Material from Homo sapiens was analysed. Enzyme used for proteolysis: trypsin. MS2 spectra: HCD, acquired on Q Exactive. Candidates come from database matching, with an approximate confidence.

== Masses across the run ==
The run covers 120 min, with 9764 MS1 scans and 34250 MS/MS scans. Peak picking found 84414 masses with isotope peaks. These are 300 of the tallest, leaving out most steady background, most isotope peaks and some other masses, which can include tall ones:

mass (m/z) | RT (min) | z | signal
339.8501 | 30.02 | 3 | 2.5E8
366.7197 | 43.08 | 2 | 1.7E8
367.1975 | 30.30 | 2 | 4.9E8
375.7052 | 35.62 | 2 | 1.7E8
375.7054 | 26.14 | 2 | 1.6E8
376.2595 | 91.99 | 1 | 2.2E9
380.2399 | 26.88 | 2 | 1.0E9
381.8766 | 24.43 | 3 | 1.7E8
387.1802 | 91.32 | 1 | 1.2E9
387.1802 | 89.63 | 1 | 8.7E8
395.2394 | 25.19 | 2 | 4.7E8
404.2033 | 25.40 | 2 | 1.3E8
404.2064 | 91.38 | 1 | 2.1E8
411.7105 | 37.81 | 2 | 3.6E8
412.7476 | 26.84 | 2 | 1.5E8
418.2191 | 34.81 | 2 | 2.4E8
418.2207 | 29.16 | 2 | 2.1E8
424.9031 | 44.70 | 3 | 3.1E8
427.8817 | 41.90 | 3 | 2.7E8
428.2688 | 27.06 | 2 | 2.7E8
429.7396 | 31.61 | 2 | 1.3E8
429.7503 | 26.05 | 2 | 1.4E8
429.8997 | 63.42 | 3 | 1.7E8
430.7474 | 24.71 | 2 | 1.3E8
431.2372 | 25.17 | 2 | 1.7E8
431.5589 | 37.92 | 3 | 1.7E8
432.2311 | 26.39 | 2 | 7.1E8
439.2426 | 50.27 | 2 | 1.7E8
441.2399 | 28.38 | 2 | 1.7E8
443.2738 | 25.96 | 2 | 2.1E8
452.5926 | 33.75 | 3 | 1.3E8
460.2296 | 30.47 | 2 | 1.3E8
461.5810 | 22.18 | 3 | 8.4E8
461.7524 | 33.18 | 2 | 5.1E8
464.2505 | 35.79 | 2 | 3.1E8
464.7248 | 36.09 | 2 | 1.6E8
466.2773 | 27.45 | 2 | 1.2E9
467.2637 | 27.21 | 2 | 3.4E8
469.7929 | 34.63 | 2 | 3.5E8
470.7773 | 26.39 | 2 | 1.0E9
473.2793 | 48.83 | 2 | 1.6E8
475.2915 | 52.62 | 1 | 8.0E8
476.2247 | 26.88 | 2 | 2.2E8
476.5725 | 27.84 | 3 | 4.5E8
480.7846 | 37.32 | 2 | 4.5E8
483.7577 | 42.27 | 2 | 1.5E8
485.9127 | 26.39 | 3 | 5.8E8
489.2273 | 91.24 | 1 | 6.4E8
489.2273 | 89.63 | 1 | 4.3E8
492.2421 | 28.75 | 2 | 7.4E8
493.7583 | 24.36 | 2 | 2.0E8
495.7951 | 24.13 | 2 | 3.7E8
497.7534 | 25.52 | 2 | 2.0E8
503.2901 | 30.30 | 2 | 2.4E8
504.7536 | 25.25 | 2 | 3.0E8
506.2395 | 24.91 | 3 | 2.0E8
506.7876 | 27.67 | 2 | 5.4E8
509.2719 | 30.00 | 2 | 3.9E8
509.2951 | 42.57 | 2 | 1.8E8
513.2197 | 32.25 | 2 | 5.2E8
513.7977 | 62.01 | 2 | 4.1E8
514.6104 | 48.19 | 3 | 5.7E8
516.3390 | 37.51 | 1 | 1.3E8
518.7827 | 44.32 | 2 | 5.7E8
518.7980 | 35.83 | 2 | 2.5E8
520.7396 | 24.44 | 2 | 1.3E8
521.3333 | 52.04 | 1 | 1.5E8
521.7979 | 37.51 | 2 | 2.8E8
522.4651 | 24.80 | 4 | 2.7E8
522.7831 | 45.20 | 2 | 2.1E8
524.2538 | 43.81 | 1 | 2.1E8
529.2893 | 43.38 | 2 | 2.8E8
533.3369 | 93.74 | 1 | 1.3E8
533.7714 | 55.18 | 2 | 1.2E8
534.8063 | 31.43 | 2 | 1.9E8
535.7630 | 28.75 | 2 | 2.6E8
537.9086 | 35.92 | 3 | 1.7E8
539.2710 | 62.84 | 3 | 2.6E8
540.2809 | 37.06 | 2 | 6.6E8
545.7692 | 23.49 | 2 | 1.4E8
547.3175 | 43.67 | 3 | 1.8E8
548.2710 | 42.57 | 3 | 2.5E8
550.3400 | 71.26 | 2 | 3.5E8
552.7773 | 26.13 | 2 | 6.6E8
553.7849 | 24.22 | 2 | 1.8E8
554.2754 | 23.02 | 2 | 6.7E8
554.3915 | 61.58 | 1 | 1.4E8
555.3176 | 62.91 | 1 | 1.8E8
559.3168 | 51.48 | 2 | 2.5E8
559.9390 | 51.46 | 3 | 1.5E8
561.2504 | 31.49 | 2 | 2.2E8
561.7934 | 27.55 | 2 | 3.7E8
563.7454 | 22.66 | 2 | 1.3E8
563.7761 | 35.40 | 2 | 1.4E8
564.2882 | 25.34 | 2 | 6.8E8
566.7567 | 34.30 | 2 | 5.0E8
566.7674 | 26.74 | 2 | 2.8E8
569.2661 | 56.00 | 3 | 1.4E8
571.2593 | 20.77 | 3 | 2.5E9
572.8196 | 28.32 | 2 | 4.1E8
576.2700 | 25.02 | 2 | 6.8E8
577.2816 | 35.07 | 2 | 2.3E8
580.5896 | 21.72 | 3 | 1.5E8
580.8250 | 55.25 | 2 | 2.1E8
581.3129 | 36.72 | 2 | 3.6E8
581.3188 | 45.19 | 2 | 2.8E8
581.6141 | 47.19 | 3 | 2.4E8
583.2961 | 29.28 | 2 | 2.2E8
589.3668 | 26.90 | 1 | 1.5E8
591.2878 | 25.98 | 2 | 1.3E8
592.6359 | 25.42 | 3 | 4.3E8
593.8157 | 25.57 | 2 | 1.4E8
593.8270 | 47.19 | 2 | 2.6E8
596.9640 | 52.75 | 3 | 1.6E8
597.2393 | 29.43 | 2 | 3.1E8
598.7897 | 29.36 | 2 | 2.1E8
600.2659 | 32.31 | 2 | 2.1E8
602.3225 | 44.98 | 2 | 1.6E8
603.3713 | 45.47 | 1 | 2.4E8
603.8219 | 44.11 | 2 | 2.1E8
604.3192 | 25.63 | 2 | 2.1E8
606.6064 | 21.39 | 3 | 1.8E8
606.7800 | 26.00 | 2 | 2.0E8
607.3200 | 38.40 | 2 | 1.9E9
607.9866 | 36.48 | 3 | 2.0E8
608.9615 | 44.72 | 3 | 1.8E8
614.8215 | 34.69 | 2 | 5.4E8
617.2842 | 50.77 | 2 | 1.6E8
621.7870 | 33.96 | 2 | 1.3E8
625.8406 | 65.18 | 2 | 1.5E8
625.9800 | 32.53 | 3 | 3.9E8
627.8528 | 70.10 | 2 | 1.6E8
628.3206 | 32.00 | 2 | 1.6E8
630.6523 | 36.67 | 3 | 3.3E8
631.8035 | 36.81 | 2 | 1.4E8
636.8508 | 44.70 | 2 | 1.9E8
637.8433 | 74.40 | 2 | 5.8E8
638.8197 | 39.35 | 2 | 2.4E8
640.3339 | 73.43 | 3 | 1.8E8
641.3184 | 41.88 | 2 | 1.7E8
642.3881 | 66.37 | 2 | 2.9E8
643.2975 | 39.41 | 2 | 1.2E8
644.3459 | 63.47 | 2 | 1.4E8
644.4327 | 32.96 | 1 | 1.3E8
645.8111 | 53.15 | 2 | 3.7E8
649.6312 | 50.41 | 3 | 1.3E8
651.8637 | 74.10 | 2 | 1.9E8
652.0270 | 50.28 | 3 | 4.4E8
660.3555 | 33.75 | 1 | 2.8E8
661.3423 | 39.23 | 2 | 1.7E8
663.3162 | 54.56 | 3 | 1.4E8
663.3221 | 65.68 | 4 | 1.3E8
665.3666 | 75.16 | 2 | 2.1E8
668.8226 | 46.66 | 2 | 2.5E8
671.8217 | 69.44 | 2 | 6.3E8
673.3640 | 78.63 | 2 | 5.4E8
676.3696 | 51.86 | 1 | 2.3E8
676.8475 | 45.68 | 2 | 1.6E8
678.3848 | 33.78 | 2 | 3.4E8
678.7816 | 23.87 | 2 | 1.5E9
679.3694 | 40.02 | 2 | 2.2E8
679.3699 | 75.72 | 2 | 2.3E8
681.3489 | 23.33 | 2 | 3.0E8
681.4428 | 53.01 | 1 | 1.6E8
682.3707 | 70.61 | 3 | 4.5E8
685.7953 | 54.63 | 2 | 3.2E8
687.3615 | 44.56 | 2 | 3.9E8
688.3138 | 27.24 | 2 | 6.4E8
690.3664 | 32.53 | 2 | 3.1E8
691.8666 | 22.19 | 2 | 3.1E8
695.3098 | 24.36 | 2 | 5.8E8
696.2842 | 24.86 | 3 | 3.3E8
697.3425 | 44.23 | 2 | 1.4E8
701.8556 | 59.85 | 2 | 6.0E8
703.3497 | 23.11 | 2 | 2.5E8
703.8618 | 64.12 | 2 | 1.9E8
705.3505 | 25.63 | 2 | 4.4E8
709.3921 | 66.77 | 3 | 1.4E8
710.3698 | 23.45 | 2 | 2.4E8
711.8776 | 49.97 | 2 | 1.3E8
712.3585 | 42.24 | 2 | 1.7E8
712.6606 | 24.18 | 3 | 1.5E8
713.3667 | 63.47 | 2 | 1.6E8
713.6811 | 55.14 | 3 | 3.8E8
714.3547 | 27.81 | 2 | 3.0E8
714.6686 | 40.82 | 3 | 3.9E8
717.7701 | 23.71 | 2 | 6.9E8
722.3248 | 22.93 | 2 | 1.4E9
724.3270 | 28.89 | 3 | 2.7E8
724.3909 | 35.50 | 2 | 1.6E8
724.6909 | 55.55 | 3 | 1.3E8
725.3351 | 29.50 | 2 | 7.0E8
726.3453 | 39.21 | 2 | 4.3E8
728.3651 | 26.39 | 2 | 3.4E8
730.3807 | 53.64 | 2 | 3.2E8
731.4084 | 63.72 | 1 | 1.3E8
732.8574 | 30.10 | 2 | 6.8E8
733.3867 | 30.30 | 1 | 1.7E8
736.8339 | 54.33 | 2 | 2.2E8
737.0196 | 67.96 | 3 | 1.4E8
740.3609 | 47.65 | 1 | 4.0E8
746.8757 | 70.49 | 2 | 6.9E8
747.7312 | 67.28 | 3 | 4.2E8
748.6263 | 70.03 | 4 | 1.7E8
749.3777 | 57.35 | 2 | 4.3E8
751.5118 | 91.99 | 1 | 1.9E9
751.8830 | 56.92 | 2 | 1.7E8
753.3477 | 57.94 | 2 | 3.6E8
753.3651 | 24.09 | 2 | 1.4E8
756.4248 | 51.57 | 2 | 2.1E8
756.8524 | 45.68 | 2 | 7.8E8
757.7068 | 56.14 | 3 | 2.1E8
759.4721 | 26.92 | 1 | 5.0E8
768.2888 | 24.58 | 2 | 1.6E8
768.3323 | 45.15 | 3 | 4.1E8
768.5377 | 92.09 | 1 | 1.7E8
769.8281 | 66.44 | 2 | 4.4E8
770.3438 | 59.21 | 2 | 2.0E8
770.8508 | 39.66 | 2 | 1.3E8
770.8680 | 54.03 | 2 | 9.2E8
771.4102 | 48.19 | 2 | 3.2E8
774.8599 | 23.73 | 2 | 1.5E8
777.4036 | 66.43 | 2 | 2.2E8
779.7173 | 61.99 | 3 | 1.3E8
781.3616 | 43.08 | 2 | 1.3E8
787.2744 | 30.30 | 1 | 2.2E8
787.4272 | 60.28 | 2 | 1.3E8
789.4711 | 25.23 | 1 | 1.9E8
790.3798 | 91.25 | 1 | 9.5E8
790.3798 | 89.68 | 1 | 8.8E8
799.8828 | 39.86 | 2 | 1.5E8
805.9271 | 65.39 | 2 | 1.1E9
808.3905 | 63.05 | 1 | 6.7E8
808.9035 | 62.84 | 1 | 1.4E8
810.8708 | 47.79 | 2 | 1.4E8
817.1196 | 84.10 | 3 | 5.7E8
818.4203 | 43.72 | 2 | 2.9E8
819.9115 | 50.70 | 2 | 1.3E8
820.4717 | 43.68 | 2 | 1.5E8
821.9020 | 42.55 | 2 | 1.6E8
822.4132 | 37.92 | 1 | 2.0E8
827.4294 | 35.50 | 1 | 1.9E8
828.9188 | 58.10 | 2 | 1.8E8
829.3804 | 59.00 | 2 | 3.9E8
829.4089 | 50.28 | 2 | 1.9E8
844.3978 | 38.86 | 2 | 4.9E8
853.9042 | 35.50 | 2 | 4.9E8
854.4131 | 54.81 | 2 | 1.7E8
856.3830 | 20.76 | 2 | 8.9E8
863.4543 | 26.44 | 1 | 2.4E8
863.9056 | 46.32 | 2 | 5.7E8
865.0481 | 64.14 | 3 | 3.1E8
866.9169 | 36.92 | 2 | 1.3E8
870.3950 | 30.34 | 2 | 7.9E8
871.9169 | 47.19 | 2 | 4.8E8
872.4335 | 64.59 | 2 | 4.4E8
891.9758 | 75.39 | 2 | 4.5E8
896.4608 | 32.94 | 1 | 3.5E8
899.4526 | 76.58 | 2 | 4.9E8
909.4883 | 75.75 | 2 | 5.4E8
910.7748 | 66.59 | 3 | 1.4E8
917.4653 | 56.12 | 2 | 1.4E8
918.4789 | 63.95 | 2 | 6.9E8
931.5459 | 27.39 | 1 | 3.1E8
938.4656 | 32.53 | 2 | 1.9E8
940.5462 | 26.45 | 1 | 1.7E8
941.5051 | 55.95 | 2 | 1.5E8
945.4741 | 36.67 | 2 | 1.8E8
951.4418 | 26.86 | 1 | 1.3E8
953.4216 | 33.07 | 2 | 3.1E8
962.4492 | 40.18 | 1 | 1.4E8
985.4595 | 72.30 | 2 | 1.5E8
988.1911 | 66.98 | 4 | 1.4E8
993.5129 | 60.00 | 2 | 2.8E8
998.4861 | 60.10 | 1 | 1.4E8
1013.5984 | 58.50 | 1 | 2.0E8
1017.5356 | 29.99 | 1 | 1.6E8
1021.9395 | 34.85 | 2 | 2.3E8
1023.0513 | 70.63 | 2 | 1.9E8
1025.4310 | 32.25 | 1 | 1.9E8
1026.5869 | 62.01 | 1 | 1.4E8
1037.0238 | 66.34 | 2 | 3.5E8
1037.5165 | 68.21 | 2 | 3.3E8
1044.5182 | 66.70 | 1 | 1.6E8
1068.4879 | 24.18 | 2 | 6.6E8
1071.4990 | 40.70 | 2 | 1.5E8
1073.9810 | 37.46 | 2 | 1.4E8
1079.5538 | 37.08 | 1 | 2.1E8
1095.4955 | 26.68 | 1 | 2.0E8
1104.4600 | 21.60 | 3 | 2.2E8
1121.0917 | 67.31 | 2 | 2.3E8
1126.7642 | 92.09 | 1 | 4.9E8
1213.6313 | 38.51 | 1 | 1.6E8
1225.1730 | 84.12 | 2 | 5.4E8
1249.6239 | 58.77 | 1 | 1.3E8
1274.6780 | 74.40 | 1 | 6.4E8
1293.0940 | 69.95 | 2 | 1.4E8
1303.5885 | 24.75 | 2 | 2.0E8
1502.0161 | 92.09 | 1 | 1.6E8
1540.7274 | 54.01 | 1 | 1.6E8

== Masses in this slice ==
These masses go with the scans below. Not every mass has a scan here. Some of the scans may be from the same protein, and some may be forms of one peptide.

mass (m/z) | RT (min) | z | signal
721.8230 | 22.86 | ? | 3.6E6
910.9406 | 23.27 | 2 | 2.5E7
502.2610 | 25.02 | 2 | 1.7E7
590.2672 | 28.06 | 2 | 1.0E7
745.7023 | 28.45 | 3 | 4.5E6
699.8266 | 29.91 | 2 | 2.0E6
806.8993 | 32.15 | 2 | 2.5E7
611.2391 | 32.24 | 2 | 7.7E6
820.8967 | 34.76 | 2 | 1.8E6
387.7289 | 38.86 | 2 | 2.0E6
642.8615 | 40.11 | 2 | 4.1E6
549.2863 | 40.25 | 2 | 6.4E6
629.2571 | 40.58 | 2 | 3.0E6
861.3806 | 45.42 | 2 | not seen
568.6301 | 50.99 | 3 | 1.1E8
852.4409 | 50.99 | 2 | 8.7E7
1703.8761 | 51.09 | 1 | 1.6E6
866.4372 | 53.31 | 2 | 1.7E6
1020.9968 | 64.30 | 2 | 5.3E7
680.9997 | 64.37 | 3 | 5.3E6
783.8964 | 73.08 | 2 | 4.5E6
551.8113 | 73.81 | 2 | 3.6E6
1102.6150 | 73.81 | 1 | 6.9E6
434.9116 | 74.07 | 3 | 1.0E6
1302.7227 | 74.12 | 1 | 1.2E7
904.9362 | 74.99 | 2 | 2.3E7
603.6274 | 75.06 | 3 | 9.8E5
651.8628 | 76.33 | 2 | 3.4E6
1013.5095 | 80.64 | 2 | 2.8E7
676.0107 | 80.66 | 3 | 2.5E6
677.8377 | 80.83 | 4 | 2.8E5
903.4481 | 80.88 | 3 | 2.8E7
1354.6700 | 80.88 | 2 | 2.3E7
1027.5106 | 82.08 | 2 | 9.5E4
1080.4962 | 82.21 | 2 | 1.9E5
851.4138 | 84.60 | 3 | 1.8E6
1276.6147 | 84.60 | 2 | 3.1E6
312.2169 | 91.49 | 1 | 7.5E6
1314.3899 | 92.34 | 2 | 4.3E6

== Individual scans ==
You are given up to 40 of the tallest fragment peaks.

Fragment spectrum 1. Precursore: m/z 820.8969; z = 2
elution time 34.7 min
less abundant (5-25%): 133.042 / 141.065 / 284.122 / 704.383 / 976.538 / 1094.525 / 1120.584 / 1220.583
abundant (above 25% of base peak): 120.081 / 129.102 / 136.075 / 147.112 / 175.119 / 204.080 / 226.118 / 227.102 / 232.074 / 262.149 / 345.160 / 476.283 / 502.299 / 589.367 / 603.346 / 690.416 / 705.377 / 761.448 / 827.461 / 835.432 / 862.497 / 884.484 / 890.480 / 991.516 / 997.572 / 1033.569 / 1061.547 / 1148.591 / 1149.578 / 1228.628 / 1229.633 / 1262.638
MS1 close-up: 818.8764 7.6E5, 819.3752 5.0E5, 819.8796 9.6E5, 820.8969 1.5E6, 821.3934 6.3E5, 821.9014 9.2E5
Interpreted peaks:
175.119 → y1
262.149 → y2
476.283 → y4
589.367 → y5
690.416 → y6
761.448 → y7
862.497 → y8
976.538 → y9
1033.569 → y10
1148.591 → y11
1262.638 → y12
120.081 → Imm-F
What it could be:
1) FSGSNS[Formyl]GNTATLTISR (probable, 85%)
Protein: Immunoglobulin lambda variable 3-9 (IGLV3-9, A0A075B6K5) (or a close relative)

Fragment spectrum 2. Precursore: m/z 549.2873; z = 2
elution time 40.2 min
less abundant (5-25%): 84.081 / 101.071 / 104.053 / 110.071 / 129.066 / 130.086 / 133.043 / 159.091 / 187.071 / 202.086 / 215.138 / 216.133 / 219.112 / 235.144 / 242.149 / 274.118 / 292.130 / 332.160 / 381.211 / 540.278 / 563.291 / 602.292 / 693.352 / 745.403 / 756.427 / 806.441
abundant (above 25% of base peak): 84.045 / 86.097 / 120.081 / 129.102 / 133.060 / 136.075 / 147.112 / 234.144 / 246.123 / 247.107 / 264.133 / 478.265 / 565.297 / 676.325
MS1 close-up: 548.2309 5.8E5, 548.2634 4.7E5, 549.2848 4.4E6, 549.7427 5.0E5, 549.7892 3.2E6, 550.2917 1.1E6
Interpreted peaks:
147.112 → y1
234.144 → y2
381.211 → y3
478.265 → y4
565.297 → y5
693.352 → y6
806.441 → y7
292.130 → b2
129.102 → y1-H2O
130.086 → y1-NH3
216.133 → y2-H2O
676.325 → y6-NH3
274.118 → b2-H2O
602.292 → b5-H2O
101.071 → a1
264.133 → a2
540.278 → precursor-H2O++
242.149 → internal-LQ
332.160 → internal-SPF
84.045 → Imm-Q-NH3
84.081 → Imm-K-NH3
86.097 → Imm-L/I
120.081 → Imm-F
136.075 → Imm-Y
What it could be:
1) QYLQSPFSK (confident, 99%)
Protein: Protein LEG1 homolog (LEG1, Q6P5S2)

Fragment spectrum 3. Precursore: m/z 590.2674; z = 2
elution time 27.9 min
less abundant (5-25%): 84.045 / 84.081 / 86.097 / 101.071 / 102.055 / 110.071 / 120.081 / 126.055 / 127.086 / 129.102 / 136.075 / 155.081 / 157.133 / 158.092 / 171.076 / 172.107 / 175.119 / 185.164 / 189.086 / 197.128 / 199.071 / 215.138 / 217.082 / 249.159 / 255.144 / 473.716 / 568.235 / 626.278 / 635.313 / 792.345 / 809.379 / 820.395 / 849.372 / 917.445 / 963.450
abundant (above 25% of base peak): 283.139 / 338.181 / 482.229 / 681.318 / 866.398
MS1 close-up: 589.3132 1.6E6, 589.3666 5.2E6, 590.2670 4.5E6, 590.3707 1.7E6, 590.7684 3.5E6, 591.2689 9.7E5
Interpreted peaks:
175.119 → y1
338.181 → y2
568.235 → y4
681.318 → y5
809.379 → y6
866.398 → y7
963.450 → y8
482.229 → y8++
217.082 → b2
158.092 → y1-NH3
792.345 → y6-NH3
849.372 → y7-NH3
473.716 → y8-NH3++
199.071 → b2-H2O
102.055 → a1
189.086 → a2
127.086 → internal-PG-CO
155.081 → internal-PG
283.139 → internal-PGQ
626.278 → internal-PGQLS[Formyl]D
84.045 → Imm-E-H2O
86.097 → Imm-L/I
101.071 → Imm-Q
136.075 → Imm-Y
What it could be:
1) ESPGQLS[Formyl]DYR (probable, 90%)
Protein: Protein LEG1 homolog (LEG1, Q6P5S2)

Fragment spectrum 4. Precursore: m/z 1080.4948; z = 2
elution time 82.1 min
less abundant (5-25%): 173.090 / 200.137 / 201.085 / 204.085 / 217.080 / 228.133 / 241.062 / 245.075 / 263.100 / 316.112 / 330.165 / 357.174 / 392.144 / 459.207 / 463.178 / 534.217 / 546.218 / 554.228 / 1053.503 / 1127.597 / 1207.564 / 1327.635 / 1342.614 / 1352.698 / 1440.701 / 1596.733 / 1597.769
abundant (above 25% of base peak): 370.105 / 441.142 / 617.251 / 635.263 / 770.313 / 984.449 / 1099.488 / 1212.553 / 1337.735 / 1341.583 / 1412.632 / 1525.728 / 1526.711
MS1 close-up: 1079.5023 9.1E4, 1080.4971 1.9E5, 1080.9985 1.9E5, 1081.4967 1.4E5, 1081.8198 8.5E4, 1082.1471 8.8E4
Interpreted peaks:
770.313 → y6
984.449 → y8
1099.488 → y9
1212.553 → y10
1341.583 → y11
1412.632 → y12
1525.728 → y13
1596.733 → y14
173.090 → b2
635.263 → b6
546.218 → b5-H2O
617.251 → b6-H2O
316.112 → internal-DEA
330.165 → internal-LDT
392.144 → internal-FDE
459.207 → internal-ELDT
463.178 → internal-AFDE
What it could be:
1) TAFDEAIAELDTLSEES[Formyl]YK (possible, 45%)
2) TAFDEAIAELDTLS[Formyl]EESYK (possible, 40%)
Localization is not certain.
Protein: 14-3-3 protein zeta/delta (YWHAZ, P63104)

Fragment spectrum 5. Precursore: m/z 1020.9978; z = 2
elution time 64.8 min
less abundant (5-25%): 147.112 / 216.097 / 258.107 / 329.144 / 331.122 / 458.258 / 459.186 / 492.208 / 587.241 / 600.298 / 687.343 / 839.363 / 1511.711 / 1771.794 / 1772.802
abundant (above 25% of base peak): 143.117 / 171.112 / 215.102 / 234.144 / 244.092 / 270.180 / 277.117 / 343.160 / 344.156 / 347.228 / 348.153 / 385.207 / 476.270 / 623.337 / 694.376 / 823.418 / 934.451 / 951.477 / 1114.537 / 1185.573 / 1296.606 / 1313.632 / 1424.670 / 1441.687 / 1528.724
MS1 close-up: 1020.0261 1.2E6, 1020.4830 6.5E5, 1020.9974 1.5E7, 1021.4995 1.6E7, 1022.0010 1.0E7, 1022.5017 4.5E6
Interpreted peaks:
147.112 → y1
234.144 → y2
347.228 → y3
476.270 → y4
623.337 → y5
694.376 → y6
823.418 → y7
951.477 → y8
1114.537 → y9
1185.573 → y10
1313.632 → y11
1441.687 → y12
1528.724 → y13
1771.794 → y15
171.112 → b2
270.180 → b3
385.207 → b4
600.298 → b6
458.258 → y4-H2O
934.451 → y8-NH3
1296.606 → y11-NH3
1424.670 → y12-NH3
143.117 → a2
215.102 → internal-VD
216.097 → internal-QS
244.092 → internal-DQ
258.107 → internal-QE
277.117 → internal-FE
329.144 → internal-QEA
331.122 → internal-DQS
343.160 → internal-VDQ
344.156 → internal-QSQ
348.153 → internal-EAF
492.208 → internal-AYQE
1772.802 → y15 isotope
What it could be:
1) GIVDQSQQAYQEAFEISK (confident, 99%)
Protein: 14-3-3 protein zeta/delta (YWHAZ, P63104)

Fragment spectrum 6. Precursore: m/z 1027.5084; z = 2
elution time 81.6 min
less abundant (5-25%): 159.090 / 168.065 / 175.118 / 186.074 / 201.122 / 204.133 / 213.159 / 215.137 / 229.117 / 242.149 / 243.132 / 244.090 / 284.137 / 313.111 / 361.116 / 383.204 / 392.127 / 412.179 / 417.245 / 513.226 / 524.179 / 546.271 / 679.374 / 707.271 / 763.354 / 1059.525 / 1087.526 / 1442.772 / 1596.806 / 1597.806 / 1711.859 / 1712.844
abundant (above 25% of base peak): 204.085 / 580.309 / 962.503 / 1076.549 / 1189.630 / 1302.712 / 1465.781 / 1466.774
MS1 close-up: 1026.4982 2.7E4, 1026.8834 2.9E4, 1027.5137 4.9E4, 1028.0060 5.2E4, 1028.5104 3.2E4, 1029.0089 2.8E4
Interpreted peaks:
175.118 → y1
417.245 → y3
580.309 → y4
679.374 → y5
962.503 → y7
1076.549 → y8
1189.630 → y9
1302.712 → y10
1465.781 → y11
1596.806 → y12
1711.859 → y13
229.117 → b2
1059.525 → y8-NH3
201.122 → a2
215.137 → internal-LE-CO
243.132 → internal-LE
244.090 → internal-EN
284.137 → internal-PW
361.116 → internal-NS[Formyl]M
383.204 → internal-PWV
524.179 → internal-NS[Formyl]MY
546.271 → internal-PWVY
159.090 → Imm-W
1466.774 → y11 isotope
1597.806 → y12 isotope
What it could be:
1) VENS[Formyl]MYIINPWVYLER (probable, 85%)
Protein: Protein LEG1 homolog (LEG1, Q6P5S2)

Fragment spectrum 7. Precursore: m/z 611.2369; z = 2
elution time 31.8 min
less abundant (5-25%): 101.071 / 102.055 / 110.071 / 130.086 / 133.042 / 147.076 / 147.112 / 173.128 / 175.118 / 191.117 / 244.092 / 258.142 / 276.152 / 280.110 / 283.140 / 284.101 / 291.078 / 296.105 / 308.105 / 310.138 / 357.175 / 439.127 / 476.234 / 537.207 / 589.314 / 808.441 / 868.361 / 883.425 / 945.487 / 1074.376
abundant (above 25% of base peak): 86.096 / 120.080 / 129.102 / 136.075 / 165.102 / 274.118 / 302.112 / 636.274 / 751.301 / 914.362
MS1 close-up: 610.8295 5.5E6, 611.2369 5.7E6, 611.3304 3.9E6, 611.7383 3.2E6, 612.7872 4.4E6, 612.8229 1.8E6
Interpreted peaks:
175.118 → y1
537.207 → y4
636.274 → y5
751.301 → y6
914.362 → y7
308.105 → b2
280.110 → a2
439.127 → internal-C[Carbamidomethyl]YD
120.080 → Imm-F
133.042 → Imm-C(cam)
136.075 → Imm-Y
What it could be:
1) FC[Carbamidomethyl]YDVSS[Formyl]C[Carbamidomethyl]R (possible, 45%)
2) FC[Carbamidomethyl]YDVS[Formyl]SC[Carbamidomethyl]R (possible, 45%)
Localization is not certain.
Protein: Protein LEG1 homolog (LEG1, Q6P5S2)

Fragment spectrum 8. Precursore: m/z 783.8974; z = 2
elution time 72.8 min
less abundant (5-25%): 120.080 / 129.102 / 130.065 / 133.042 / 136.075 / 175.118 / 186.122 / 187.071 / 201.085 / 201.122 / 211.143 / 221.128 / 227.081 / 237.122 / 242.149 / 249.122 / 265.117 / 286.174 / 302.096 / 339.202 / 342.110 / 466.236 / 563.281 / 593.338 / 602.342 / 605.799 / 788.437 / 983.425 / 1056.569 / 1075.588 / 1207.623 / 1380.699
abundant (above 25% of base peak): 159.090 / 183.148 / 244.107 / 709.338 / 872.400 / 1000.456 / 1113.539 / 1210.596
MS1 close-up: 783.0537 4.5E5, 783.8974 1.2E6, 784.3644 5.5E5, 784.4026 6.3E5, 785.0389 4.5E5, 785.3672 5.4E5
Interpreted peaks:
175.118 → y1
466.236 → y3
709.338 → y5
872.400 → y6
1000.456 → y7
1113.539 → y8
1210.596 → y9
605.799 → y9++
1380.699 → y11
244.107 → b2
983.425 → y7-NH3
183.148 → internal-LP-CO
211.143 → internal-LP
242.149 → internal-LQ
339.202 → internal-PLQ
136.075 → Imm-Y
159.090 → Imm-W
What it could be:
1) WGLPLQYGWQYR (confident, 99%)
Protein: Protein LEG1 homolog (LEG1, Q6P5S2)

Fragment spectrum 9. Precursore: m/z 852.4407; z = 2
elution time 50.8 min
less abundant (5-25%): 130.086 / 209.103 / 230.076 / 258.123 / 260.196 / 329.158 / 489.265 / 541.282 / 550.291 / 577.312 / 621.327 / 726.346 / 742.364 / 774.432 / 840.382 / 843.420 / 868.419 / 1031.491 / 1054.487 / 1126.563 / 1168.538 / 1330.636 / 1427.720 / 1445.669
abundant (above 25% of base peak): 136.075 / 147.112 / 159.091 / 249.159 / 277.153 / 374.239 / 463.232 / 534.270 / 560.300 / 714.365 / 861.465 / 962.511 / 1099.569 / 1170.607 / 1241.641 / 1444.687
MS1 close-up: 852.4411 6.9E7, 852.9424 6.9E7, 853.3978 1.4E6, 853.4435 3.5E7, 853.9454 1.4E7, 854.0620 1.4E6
Interpreted peaks:
147.112 → y1
260.196 → y2
374.239 → y3
489.265 → y4
560.300 → y5
774.432 → y7
861.465 → y8
962.511 → y9
1099.569 → y10
550.291 → y10++
1170.607 → y11
1241.641 → y12
621.327 → y12++
1427.720 → y13
714.365 → y13++
277.153 → b2
463.232 → b3
534.270 → b4
742.364 → b6
1031.491 → b9
1330.636 → b12
1444.687 → b13
130.086 → y1-NH3
541.282 → y10-H2O++
1126.563 → b10-H2O
249.159 → a2
209.103 → internal-AH
230.076 → internal-DN
258.123 → internal-WA
329.158 → internal-WAA
136.075 → Imm-Y
159.091 → Imm-W
What it could be:
1) YLWAAHTSTLADNIK (confident, 99%)
Protein: Protein LEG1 homolog (LEG1, Q6P5S2)

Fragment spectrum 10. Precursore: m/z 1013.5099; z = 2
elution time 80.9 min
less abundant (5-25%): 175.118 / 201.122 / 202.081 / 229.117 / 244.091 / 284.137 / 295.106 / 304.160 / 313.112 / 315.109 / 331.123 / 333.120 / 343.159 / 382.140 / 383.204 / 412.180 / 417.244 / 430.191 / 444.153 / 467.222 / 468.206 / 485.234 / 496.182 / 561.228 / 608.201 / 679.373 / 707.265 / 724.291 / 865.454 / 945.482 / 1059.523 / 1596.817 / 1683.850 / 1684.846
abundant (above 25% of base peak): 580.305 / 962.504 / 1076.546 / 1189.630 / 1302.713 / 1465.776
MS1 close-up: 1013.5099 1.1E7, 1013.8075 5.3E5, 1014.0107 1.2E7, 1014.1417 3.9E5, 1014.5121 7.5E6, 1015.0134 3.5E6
Relative to scan 6, the neutral mass is about 28.00 Da lighter. Recurring here: scan 6's y4, y5, y7, y8, y9, y10, y11 and y12. Shifted by that mass: that scan's y13 to 1683.850.
Interpreted peaks:
175.118 → y1
304.160 → y2
417.244 → y3
580.305 → y4
679.373 → y5
865.454 → y6
962.504 → y7
1076.546 → y8
1189.630 → y9
1302.713 → y10
1465.776 → y11
1596.817 → y12
1683.850 → y13
229.117 → b2
343.159 → b3
430.191 → b4
561.228 → b5
724.291 → b6
945.482 → y7-NH3
1059.523 → y8-NH3
412.180 → b4-H2O
707.265 → b6-NH3
201.122 → a2
202.081 → internal-NS
244.091 → internal-EN
284.137 → internal-PW
313.112 → internal-ENS-H2O
315.109 → internal-NSM-H2O
331.123 → internal-ENS
333.120 → internal-NSM
382.140 → internal-SMY
383.204 → internal-PWV
496.182 → internal-NSMY
1684.846 → y13 isotope
What it could be:
1) VENSMYIINPWVYLER (confident, 99%)
Protein: Protein LEG1 homolog (LEG1, Q6P5S2)

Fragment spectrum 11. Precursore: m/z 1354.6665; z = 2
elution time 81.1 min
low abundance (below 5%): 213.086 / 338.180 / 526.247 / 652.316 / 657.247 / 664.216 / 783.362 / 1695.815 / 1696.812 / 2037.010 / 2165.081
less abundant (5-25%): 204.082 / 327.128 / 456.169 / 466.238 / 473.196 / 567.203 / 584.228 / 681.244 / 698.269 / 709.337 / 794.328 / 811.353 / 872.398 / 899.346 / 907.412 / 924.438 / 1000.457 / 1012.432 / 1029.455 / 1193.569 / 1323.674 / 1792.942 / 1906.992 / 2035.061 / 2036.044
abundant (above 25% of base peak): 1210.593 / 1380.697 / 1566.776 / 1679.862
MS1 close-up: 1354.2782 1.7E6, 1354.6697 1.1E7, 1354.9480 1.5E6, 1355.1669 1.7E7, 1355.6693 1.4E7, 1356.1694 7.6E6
Relative to scan 8, the neutral mass is about 1141.54 Da heavier. Shared peaks include scan 8's y3, y5, y6, y7, y9 and y11.
Interpreted peaks:
338.180 → y2
466.238 → y3
652.316 → y4
709.337 → y5
872.398 → y6
1000.457 → y7
1210.593 → y9
1323.674 → y10
1380.697 → y11
1566.776 → y12
1679.862 → y13
1792.942 → y14
1906.992 → y15
1029.455 → b9
1193.569 → y9-NH3
657.247 → b6-NH3
899.346 → b8-NH3
1012.432 → b9-NH3
213.086 → internal-PD
327.128 → internal-PDN
456.169 → internal-PDNE
584.228 → internal-PDNEQ
698.269 → internal-PDNEQN
What it could be:
1) FAPDNEQNILWGLPLQYGWQYR (confident, 99%)
Protein: Protein LEG1 homolog (LEG1, Q6P5S2)

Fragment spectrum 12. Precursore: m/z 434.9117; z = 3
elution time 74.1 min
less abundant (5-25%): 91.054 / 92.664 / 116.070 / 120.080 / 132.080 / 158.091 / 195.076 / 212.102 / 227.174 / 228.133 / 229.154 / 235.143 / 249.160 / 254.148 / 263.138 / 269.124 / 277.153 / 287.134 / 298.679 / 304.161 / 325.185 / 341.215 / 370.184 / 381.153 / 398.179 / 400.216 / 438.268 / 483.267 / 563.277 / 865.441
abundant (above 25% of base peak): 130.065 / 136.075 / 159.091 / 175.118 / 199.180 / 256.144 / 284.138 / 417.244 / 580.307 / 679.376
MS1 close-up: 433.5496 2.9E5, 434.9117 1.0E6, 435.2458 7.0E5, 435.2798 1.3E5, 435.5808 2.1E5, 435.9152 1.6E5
Compared with scan 10, the neutral mass is about 723.29 Da lighter. The peaks in common include that scan's y1, y2, y3, y4 and y5.
Interpreted peaks:
175.118 → y1
304.161 → y2
417.244 → y3
580.307 → y4
679.376 → y5
227.174 → b2
341.215 → b3
438.268 → b4
158.091 → y1-NH3
287.134 → y2-NH3
400.216 → y3-NH3
563.277 → y4-NH3
199.180 → a2
212.102 → internal-NP
228.133 → internal-IN
235.143 → internal-VY-CO
249.160 → internal-YL-CO
256.144 → internal-PW-CO
263.138 → internal-VY
277.153 → internal-YL
284.138 → internal-PW
325.185 → internal-INP
398.179 → internal-NPW
136.075 → Imm-Y
159.091 → Imm-W
What it could be:
1) IINPWVYLER (confident, 99%)
Protein: Protein LEG1 homolog (LEG1, Q6P5S2)

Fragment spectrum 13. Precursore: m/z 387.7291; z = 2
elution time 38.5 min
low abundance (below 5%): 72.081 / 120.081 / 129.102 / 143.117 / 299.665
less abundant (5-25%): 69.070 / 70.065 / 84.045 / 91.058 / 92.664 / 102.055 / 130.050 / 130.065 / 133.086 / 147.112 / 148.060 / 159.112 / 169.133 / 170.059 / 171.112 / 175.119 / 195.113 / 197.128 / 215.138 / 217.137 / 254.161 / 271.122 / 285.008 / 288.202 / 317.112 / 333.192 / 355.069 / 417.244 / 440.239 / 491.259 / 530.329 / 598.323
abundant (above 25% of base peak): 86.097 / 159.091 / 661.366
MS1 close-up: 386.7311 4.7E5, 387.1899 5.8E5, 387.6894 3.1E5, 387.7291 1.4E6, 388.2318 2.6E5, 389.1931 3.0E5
Interpreted peaks:
147.112 → y1
333.192 → y2
491.259 → y4
661.366 → y6
171.112 → b2
129.102 → y1-H2O
143.117 → a2
86.097 → Imm-L/I
159.091 → Imm-W
What it could be:
1) IGLGTWK (probable, 95%)
Protein: Aldo-keto reductase family 1 member A1 (AKR1A1, P14550) (or a close relative)

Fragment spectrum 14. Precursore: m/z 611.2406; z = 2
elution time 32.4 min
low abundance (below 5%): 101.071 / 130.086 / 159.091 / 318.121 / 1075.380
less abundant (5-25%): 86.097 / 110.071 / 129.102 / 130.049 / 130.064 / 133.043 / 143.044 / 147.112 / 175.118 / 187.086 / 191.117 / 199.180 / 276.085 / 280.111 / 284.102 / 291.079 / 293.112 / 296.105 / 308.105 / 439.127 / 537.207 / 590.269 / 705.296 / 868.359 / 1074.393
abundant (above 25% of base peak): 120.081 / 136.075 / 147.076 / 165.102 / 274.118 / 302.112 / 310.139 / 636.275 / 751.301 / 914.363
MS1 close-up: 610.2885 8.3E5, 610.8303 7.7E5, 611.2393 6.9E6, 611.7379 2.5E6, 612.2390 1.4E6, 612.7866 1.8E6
Interpreted peaks:
175.118 → y1
537.207 → y4
636.275 → y5
751.301 → y6
914.363 → y7
1074.393 → y8
308.105 → b2
318.121 → y2-NH3
280.111 → a2
439.127 → internal-C[Carbamidomethyl]YD
120.081 → Imm-F
133.043 → Imm-C(cam)
136.075 → Imm-Y
What it could be:
1) FC[Carbamidomethyl]YDVS[Formyl]SC[Carbamidomethyl]R (possible, 45%)
2) FC[Carbamidomethyl]YDVSS[Formyl]C[Carbamidomethyl]R (possible, 45%)
Localization is not certain.
Protein: Protein LEG1 homolog (LEG1, Q6P5S2)

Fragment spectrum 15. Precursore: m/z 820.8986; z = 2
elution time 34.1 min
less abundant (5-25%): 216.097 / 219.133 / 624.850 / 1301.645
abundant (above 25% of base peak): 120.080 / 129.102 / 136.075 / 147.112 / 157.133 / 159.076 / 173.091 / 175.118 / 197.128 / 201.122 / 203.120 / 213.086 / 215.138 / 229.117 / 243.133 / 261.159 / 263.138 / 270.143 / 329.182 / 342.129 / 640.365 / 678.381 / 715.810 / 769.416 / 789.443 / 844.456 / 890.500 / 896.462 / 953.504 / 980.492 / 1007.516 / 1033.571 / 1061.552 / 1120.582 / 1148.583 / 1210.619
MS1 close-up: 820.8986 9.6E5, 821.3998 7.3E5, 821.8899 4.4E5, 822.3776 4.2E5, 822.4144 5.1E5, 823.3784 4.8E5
Interpreted peaks:
175.118 → y1
789.443 → y7
1061.552 → y10
1148.583 → y11
120.080 → Imm-F
What it could be:
1) FSGSNSGNTATLTIS[Formyl]R (unlikely, 15%)
2) FSGSNSGNTATLT[Formyl]ISR (unlikely, 10%)
3) FSGSNSGNTAT[Formyl]LTISR (unlikely, 10%)
Localization is not certain.
Protein: Immunoglobulin lambda variable 3-9 (IGLV3-9, A0A075B6K5) (or a close relative), if the peptide is right

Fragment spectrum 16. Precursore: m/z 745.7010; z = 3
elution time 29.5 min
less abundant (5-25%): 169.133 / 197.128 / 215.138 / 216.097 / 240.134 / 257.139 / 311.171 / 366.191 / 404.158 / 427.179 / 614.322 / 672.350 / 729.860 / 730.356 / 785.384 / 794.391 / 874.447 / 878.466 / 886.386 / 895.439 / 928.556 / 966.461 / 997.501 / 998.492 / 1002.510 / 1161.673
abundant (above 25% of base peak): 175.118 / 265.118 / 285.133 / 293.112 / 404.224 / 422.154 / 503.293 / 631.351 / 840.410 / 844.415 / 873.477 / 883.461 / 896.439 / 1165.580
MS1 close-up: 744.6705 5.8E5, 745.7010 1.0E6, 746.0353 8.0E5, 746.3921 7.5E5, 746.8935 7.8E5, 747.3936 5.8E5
Interpreted peaks:
883.461 → y7
840.410 → y15++
1165.580 → y10-NH3
895.439 → y16-H2O++
What it could be:
1) IGQEQPVDDAAEVPQREPEK (possible, 60%)
Protein: Protein OS-9 (OS9, Q13438), if the peptide is right

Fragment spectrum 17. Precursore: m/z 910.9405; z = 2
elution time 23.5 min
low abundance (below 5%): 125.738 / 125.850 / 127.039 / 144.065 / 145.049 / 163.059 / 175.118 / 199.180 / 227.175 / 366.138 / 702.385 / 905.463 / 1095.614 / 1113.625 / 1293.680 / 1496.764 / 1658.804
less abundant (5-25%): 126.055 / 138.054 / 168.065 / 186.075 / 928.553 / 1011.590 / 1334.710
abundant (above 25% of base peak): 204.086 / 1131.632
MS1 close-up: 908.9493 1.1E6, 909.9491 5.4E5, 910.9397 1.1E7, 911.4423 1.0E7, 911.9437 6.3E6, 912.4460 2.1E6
Interpreted peaks:
175.118 → y1
702.385 → y6
227.175 → b2
199.180 → a2
138.054 → HexNAc fragment oxonium
144.065 → HexNAc fragment oxonium
168.065 → HexNAc-2H2O oxonium
186.075 → HexNAc-H2O oxonium
204.086 → HexNAc oxonium
366.138 → HexHexNAc oxonium
928.553 → Y0
1131.632 → Y1
1334.710 → Y2
1496.764 → Y3
1658.804 → Y4
What it could be:
1) IILN[Glycan:HexNAc2Hex3]QTAR (probable, 90%)
Protein: Protein LEG1 homolog (LEG1, Q6P5S2)

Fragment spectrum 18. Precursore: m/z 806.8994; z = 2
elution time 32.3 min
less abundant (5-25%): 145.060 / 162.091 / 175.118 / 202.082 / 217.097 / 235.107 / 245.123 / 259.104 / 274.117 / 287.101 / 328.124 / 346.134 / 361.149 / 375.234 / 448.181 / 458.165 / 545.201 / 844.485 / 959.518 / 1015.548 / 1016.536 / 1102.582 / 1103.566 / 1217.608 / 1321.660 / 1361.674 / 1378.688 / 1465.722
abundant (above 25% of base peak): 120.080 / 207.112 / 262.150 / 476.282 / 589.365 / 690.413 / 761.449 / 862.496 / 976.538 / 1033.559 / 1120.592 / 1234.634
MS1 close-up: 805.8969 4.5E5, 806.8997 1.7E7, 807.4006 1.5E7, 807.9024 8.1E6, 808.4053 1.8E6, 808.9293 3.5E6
Compared with scan 1, this peptide measures about 27.99 Da lighter. Recurring here: scan 1's y2, y4, y5, y6, y7, y8, y9 and y10. Moved by the same mass: that scan's y11 to 1120.592, y12 to 1234.634.
Interpreted peaks:
175.118 → y1
262.150 → y2
375.234 → y3
476.282 → y4
589.365 → y5
690.413 → y6
761.449 → y7
862.496 → y8
976.538 → y9
1033.559 → y10
1120.592 → y11
1234.634 → y12
1321.660 → y13
1378.688 → y14
1465.722 → y15
235.107 → b2
245.123 → y2-NH3
844.485 → y8-H2O
959.518 → y9-NH3
1015.548 → y10-H2O
1016.536 → y10-NH3
1102.582 → y11-H2O
1103.566 → y11-NH3
1217.608 → y12-NH3
217.097 → b2-H2O
274.117 → b3-H2O
361.149 → b4-H2O
207.112 → a2
145.060 → internal-SG
202.082 → internal-SN
259.104 → internal-GSN
346.134 → internal-SGSN
120.080 → Imm-F
What it could be:
1) FSGSNSGNTATLTISR (confident, 99%)
Protein: Immunoglobulin lambda variable 3-9 (IGLV3-9, A0A075B6K5) (or a close relative)

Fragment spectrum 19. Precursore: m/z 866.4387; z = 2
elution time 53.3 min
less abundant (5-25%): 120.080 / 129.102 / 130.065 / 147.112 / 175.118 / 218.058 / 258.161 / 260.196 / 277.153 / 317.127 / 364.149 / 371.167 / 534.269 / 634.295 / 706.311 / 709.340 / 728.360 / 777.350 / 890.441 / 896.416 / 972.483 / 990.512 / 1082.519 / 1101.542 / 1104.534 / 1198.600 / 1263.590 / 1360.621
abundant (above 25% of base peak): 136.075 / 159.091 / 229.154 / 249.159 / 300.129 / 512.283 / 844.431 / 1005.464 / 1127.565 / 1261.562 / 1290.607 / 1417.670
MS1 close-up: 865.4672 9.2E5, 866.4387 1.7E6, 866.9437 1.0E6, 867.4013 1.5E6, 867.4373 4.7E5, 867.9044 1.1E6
Interpreted peaks:
147.112 → y1
260.196 → y2
990.512 → y9
1127.565 → y10
1198.600 → y11
728.360 → y13++
277.153 → b2
534.269 → b4
129.102 → y1-H2O
249.159 → a2
136.075 → Imm-Y
159.091 → Imm-W
What it could be:
1) YLWAAHTS[Formyl]TLADNIK (unlikely, 15%)
2) YLWAAHT[Formyl]STLADNIK (unlikely, 10%)
3) YLWAAHTST[Formyl]LADNIK (unlikely, 10%)
Localization is not certain.
Protein: Protein LEG1 homolog (LEG1, Q6P5S2), if the peptide is right

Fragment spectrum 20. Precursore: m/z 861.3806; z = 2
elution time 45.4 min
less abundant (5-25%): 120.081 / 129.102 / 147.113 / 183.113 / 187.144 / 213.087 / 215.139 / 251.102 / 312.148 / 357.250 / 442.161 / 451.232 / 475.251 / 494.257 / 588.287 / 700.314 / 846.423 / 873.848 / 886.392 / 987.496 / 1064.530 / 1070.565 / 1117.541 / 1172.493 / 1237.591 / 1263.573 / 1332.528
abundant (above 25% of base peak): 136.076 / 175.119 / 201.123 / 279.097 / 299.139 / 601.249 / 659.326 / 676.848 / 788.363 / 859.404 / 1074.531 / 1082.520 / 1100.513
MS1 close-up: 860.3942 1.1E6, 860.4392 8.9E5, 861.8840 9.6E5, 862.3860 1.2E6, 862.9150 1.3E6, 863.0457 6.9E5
Interpreted peaks: no assignments
What it could be: no peptide assigned

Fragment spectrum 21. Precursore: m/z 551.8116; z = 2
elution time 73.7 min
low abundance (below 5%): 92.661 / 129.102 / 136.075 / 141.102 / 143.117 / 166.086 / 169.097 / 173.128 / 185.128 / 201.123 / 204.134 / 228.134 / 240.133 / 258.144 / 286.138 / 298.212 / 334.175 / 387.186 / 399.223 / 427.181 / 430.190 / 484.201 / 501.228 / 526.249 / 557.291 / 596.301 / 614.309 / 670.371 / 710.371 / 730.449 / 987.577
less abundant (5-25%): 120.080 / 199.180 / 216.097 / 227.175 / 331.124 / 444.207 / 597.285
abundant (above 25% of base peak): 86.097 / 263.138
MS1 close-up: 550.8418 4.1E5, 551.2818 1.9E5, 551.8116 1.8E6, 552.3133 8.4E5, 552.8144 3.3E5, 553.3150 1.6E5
Interpreted peaks:
166.086 → y1
263.138 → y2
334.175 → y3
227.175 → b2
670.371 → b6
199.180 → a2
141.102 → internal-AP-CO
169.097 → internal-AP
216.097 → internal-NT
228.134 → internal-LN
286.138 → internal-DVA
331.124 → internal-NTD
387.186 → internal-TDVA
430.190 → internal-NTDV
444.207 → internal-LNTD
86.097 → Imm-L/I
120.080 → Imm-F
What it could be:
1) ILLNTDVAPF (confident, 99%)
Protein: Protein LEG1 homolog (LEG1, Q6P5S2)

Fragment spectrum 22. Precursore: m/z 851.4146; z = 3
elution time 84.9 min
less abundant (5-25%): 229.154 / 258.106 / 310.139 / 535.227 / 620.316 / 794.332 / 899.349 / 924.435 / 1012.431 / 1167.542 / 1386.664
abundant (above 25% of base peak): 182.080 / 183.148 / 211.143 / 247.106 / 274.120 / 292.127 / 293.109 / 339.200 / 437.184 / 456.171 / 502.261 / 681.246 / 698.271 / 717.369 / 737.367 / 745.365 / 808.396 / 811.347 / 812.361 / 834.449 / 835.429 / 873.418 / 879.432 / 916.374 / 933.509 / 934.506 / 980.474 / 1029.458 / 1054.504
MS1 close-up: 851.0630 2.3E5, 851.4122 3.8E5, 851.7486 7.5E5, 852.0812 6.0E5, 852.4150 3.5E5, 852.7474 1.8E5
Compared with scan 11, the neutral mass is about 156.10 Da lighter. Shared peaks include scan 11's b9. Moved by the same mass: that scan's y2 to 182.080 (y1 here), y3 to 310.139 (y2 here), y9 to 1054.504 (y8 here).
Interpreted peaks:
182.080 → y1
310.139 → y2
1054.504 → y8
916.374 → b8
1029.458 → b9
292.127 → y2-H2O
293.109 → y2-NH3
535.227 → y4-H2O
899.349 → b8-NH3
1012.431 → b9-NH3
What it could be:
1) FAPDNEQNILWGLPLQYGWQY (probable, 90%)
Protein: Protein LEG1 homolog (LEG1, Q6P5S2)

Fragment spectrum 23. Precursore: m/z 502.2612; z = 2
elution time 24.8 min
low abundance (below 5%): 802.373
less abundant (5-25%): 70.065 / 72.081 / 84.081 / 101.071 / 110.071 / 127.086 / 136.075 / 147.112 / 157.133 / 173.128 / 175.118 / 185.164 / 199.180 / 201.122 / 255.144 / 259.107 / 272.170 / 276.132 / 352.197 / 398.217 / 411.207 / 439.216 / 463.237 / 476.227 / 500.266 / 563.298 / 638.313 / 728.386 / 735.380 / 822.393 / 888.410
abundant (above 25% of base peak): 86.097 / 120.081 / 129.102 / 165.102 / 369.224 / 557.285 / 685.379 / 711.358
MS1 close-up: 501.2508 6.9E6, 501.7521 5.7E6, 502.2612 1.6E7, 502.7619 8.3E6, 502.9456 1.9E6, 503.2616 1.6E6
Interpreted peaks:
175.118 → y1
272.170 → y2
369.224 → y3
500.266 → y4
557.285 → y5
728.386 → y6
276.132 → b2
255.144 → y2-NH3
352.197 → y3-NH3
711.358 → y6-NH3
259.107 → b2-NH3
70.065 → Imm-P
101.071 → Imm-Q
120.081 → Imm-F
What it could be:
1) FQK[Carbamyl]GMPPR (probable, 90%)
Protein: Protein LEG1 homolog (LEG1, Q6P5S2)

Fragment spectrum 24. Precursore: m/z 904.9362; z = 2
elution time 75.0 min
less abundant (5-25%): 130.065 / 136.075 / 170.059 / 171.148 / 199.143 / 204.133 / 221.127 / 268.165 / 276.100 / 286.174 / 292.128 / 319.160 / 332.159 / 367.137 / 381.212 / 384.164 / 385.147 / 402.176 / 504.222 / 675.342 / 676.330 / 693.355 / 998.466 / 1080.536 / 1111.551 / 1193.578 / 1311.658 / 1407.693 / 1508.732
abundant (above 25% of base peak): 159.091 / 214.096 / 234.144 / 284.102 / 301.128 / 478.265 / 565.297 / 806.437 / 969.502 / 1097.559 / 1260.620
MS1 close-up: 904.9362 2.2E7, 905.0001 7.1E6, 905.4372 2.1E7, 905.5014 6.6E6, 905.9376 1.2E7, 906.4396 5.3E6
Relative to scan 2, this peptide measures about 711.30 Da heavier. Recurring here: scan 2's y2, y3, y4, y5, y6 and y7.
Interpreted peaks:
234.144 → y2
381.212 → y3
478.265 → y4
565.297 → y5
693.355 → y6
806.437 → y7
969.502 → y8
1097.559 → y9
1260.620 → y10
1407.693 → y11
1508.732 → y12
301.128 → b2
402.176 → b3
675.342 → y6-H2O
676.330 → y6-NH3
1080.536 → y9-NH3
284.102 → b2-NH3
384.164 → b3-H2O
385.147 → b3-NH3
292.128 → internal-YQ
332.159 → internal-SPF
136.075 → Imm-Y
159.091 → Imm-W
What it could be:
1) WNTFYQYLQSPFSK (confident, 99%)
Protein: Protein LEG1 homolog (LEG1, Q6P5S2)

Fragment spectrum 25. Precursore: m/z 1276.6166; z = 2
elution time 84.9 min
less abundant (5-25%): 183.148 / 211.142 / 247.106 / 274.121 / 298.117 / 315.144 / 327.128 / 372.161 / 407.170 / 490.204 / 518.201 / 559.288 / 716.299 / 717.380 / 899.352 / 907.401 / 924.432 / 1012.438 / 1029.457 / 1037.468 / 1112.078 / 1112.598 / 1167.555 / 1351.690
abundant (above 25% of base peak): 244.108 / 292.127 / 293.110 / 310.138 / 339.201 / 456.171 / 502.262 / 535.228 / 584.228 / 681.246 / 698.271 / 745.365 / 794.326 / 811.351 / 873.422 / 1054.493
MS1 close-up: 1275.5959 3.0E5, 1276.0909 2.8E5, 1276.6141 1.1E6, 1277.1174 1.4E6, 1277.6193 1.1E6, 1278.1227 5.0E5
Same neutral mass as scan 22, at another charge and at about the same time. The peaks in common include that scan's b9, y2 and y8.
Interpreted peaks:
310.138 → y2
716.299 → y5
1054.493 → y8
1029.457 → b9
292.127 → y2-H2O
293.110 → y2-NH3
535.228 → y4-H2O
1037.468 → y8-NH3
899.352 → b8-NH3
1012.438 → b9-NH3
What it could be:
1) FAPDNEQNILWGLPLQYGWQY (possible, 60%)
Protein: Protein LEG1 homolog (LEG1, Q6P5S2), if the peptide is right

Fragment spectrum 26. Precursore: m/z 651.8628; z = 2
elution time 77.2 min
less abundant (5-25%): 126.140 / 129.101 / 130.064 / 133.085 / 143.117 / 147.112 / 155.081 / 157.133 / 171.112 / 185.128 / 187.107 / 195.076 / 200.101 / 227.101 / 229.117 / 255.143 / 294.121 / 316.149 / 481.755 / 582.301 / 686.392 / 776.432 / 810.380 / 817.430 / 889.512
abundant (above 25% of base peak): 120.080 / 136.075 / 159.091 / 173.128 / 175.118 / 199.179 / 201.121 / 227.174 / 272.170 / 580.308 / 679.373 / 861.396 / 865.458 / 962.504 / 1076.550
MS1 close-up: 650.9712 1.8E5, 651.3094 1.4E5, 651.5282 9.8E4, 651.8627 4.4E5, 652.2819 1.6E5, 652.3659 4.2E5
Same neutral mass as scan 12, at another charge, but 3 min later. Recurring here: that scan's b2, y1, y4 and y5.
Interpreted peaks:
175.118 → y1
580.308 → y4
679.373 → y5
865.458 → y6
962.504 → y7
481.755 → y7++
1076.550 → y8
227.174 → b2
199.179 → a2
136.075 → Imm-Y
159.091 → Imm-W
What it could be:
1) IINPWVYLER (confident, 99%)
Protein: Protein LEG1 homolog (LEG1, Q6P5S2)

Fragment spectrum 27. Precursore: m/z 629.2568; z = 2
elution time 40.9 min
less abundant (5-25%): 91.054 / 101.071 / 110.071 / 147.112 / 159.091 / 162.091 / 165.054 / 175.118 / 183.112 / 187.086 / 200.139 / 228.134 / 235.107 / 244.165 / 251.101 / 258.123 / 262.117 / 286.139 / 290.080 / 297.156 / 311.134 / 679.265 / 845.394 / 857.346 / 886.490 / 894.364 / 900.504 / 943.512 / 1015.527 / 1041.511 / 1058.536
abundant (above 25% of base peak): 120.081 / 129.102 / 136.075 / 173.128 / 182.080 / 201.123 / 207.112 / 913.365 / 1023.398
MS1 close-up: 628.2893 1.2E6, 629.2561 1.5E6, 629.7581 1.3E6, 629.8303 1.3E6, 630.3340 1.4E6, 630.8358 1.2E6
Interpreted peaks:
182.080 → y1
894.364 → y6
1023.398 → y7
235.107 → b2
913.365 → b7
207.112 → a2
120.081 → Imm-F
136.075 → Imm-Y
What it could be:
1) SFEDRYDYY (confident, 98%)
Protein: Protein LEG1 homolog (LEG1, Q6P5S2)

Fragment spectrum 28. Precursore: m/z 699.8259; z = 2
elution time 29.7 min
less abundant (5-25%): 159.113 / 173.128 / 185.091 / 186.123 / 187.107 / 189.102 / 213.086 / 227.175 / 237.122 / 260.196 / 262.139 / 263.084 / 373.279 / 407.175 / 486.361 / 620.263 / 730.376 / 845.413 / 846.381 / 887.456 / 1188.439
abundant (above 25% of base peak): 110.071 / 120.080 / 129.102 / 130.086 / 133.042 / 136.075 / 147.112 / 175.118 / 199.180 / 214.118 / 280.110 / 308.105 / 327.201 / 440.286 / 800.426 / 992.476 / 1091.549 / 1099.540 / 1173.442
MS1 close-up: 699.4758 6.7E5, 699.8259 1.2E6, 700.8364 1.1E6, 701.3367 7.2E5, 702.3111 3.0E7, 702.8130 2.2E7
Interpreted peaks:
147.112 → y1
262.139 → y2
730.376 → y6
845.413 → y7
992.476 → y8
1091.549 → y9
308.105 → b2
407.175 → b3
129.102 → y1-H2O
130.086 → y1-NH3
133.042 → a1
280.110 → a2
120.080 → Imm-F
What it could be:
1) C[Carbamidomethyl]FVFDRPTNDK (confident, 99%)
Protein: Guanylate-binding protein 6 (GBP6, Q6ZN66) (or a close relative)

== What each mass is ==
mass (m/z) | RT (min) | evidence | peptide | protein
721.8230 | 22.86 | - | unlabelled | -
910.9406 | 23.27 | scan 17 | IILN[Glycan:HexNAc2Hex3]QTAR | LEG1
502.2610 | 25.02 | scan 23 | FQK[Carbamyl]GMPPR | LEG1
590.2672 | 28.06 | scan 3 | ESPGQLS[Formyl]DYR | LEG1
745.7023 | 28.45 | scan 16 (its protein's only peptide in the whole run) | IGQEQPVDDAAEVPQREPEK (uncertain) | OS9, if the peptide is right (rests on one peptide)
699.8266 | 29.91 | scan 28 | C[Carbamidomethyl]FVFDRPTNDK | GBP6 (or a close relative)
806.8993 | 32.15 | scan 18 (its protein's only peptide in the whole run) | FSGSNSGNTATLTISR | IGLV3-9 (or a close relative) (rests on one peptide)
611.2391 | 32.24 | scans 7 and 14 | FC[Carbamidomethyl]YDVS[Formyl]SC[Carbamidomethyl]R (site uncertain) | LEG1
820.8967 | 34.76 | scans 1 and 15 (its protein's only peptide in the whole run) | FSGSNS[Formyl]GNTATLTISR | IGLV3-9 (or a close relative) (rests on one peptide)
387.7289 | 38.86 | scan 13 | IGLGTWK | AKR1A1 (or a close relative)
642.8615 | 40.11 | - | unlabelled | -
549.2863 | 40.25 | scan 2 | QYLQSPFSK | LEG1
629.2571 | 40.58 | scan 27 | SFEDRYDYY | LEG1
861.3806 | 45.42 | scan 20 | unlabelled | -
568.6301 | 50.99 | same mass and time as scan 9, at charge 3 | YLWAAHTSTLADNIK | LEG1
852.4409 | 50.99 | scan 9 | YLWAAHTSTLADNIK | LEG1
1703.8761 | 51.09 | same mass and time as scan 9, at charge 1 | YLWAAHTSTLADNIK | LEG1
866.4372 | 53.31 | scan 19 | YLWAAHTS[Formyl]TLADNIK (only a guess) | LEG1, if the peptide is right
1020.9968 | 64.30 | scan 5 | GIVDQSQQAYQEAFEISK | YWHAZ
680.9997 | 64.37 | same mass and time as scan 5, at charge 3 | GIVDQSQQAYQEAFEISK | YWHAZ
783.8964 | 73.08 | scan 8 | WGLPLQYGWQYR | LEG1
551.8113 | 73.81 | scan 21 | ILLNTDVAPF | LEG1
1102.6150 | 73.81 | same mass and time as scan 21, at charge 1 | ILLNTDVAPF | LEG1
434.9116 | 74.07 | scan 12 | IINPWVYLER | LEG1
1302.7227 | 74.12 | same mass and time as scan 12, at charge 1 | IINPWVYLER | LEG1
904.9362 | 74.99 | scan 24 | WNTFYQYLQSPFSK | LEG1
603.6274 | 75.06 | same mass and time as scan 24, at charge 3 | WNTFYQYLQSPFSK | LEG1
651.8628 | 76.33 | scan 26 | IINPWVYLER | LEG1
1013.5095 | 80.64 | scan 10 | VENSMYIINPWVYLER | LEG1
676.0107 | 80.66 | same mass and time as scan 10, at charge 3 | VENSMYIINPWVYLER | LEG1
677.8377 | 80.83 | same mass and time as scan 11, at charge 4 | FAPDNEQNILWGLPLQYGWQYR | LEG1
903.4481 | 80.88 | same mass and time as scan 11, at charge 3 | FAPDNEQNILWGLPLQYGWQYR | LEG1
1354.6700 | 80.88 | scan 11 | FAPDNEQNILWGLPLQYGWQYR | LEG1
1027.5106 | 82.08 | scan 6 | VENS[Formyl]MYIINPWVYLER | LEG1
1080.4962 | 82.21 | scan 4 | TAFDEAIAELDTLSEES[Formyl]YK (site uncertain) | YWHAZ
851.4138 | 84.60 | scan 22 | FAPDNEQNILWGLPLQYGWQY | LEG1
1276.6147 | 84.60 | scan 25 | FAPDNEQNILWGLPLQYGWQY (uncertain) | LEG1, if the peptide is right
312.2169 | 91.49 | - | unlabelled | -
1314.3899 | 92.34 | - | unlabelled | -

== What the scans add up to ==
- Scans 2, 3, 6, 7, 8, 9, 10, 11, 12, 14, 17, 21, 22, 23, 24, 26 and 27: 14 peptides of Protein LEG1 homolog (LEG1, Q6P5S2). These scans cover residues 35-60, 66-73, 78-99, 168-176, 186-199, 206-229 and 262-279 of its 330 residues. Scans 19 and 25 may belong here too.
- Scans 4 and 5: 2 peptides of 14-3-3 protein zeta/delta (YWHAZ, P63104). These scans cover residues 140-157 and 194-212 of its 245 residues.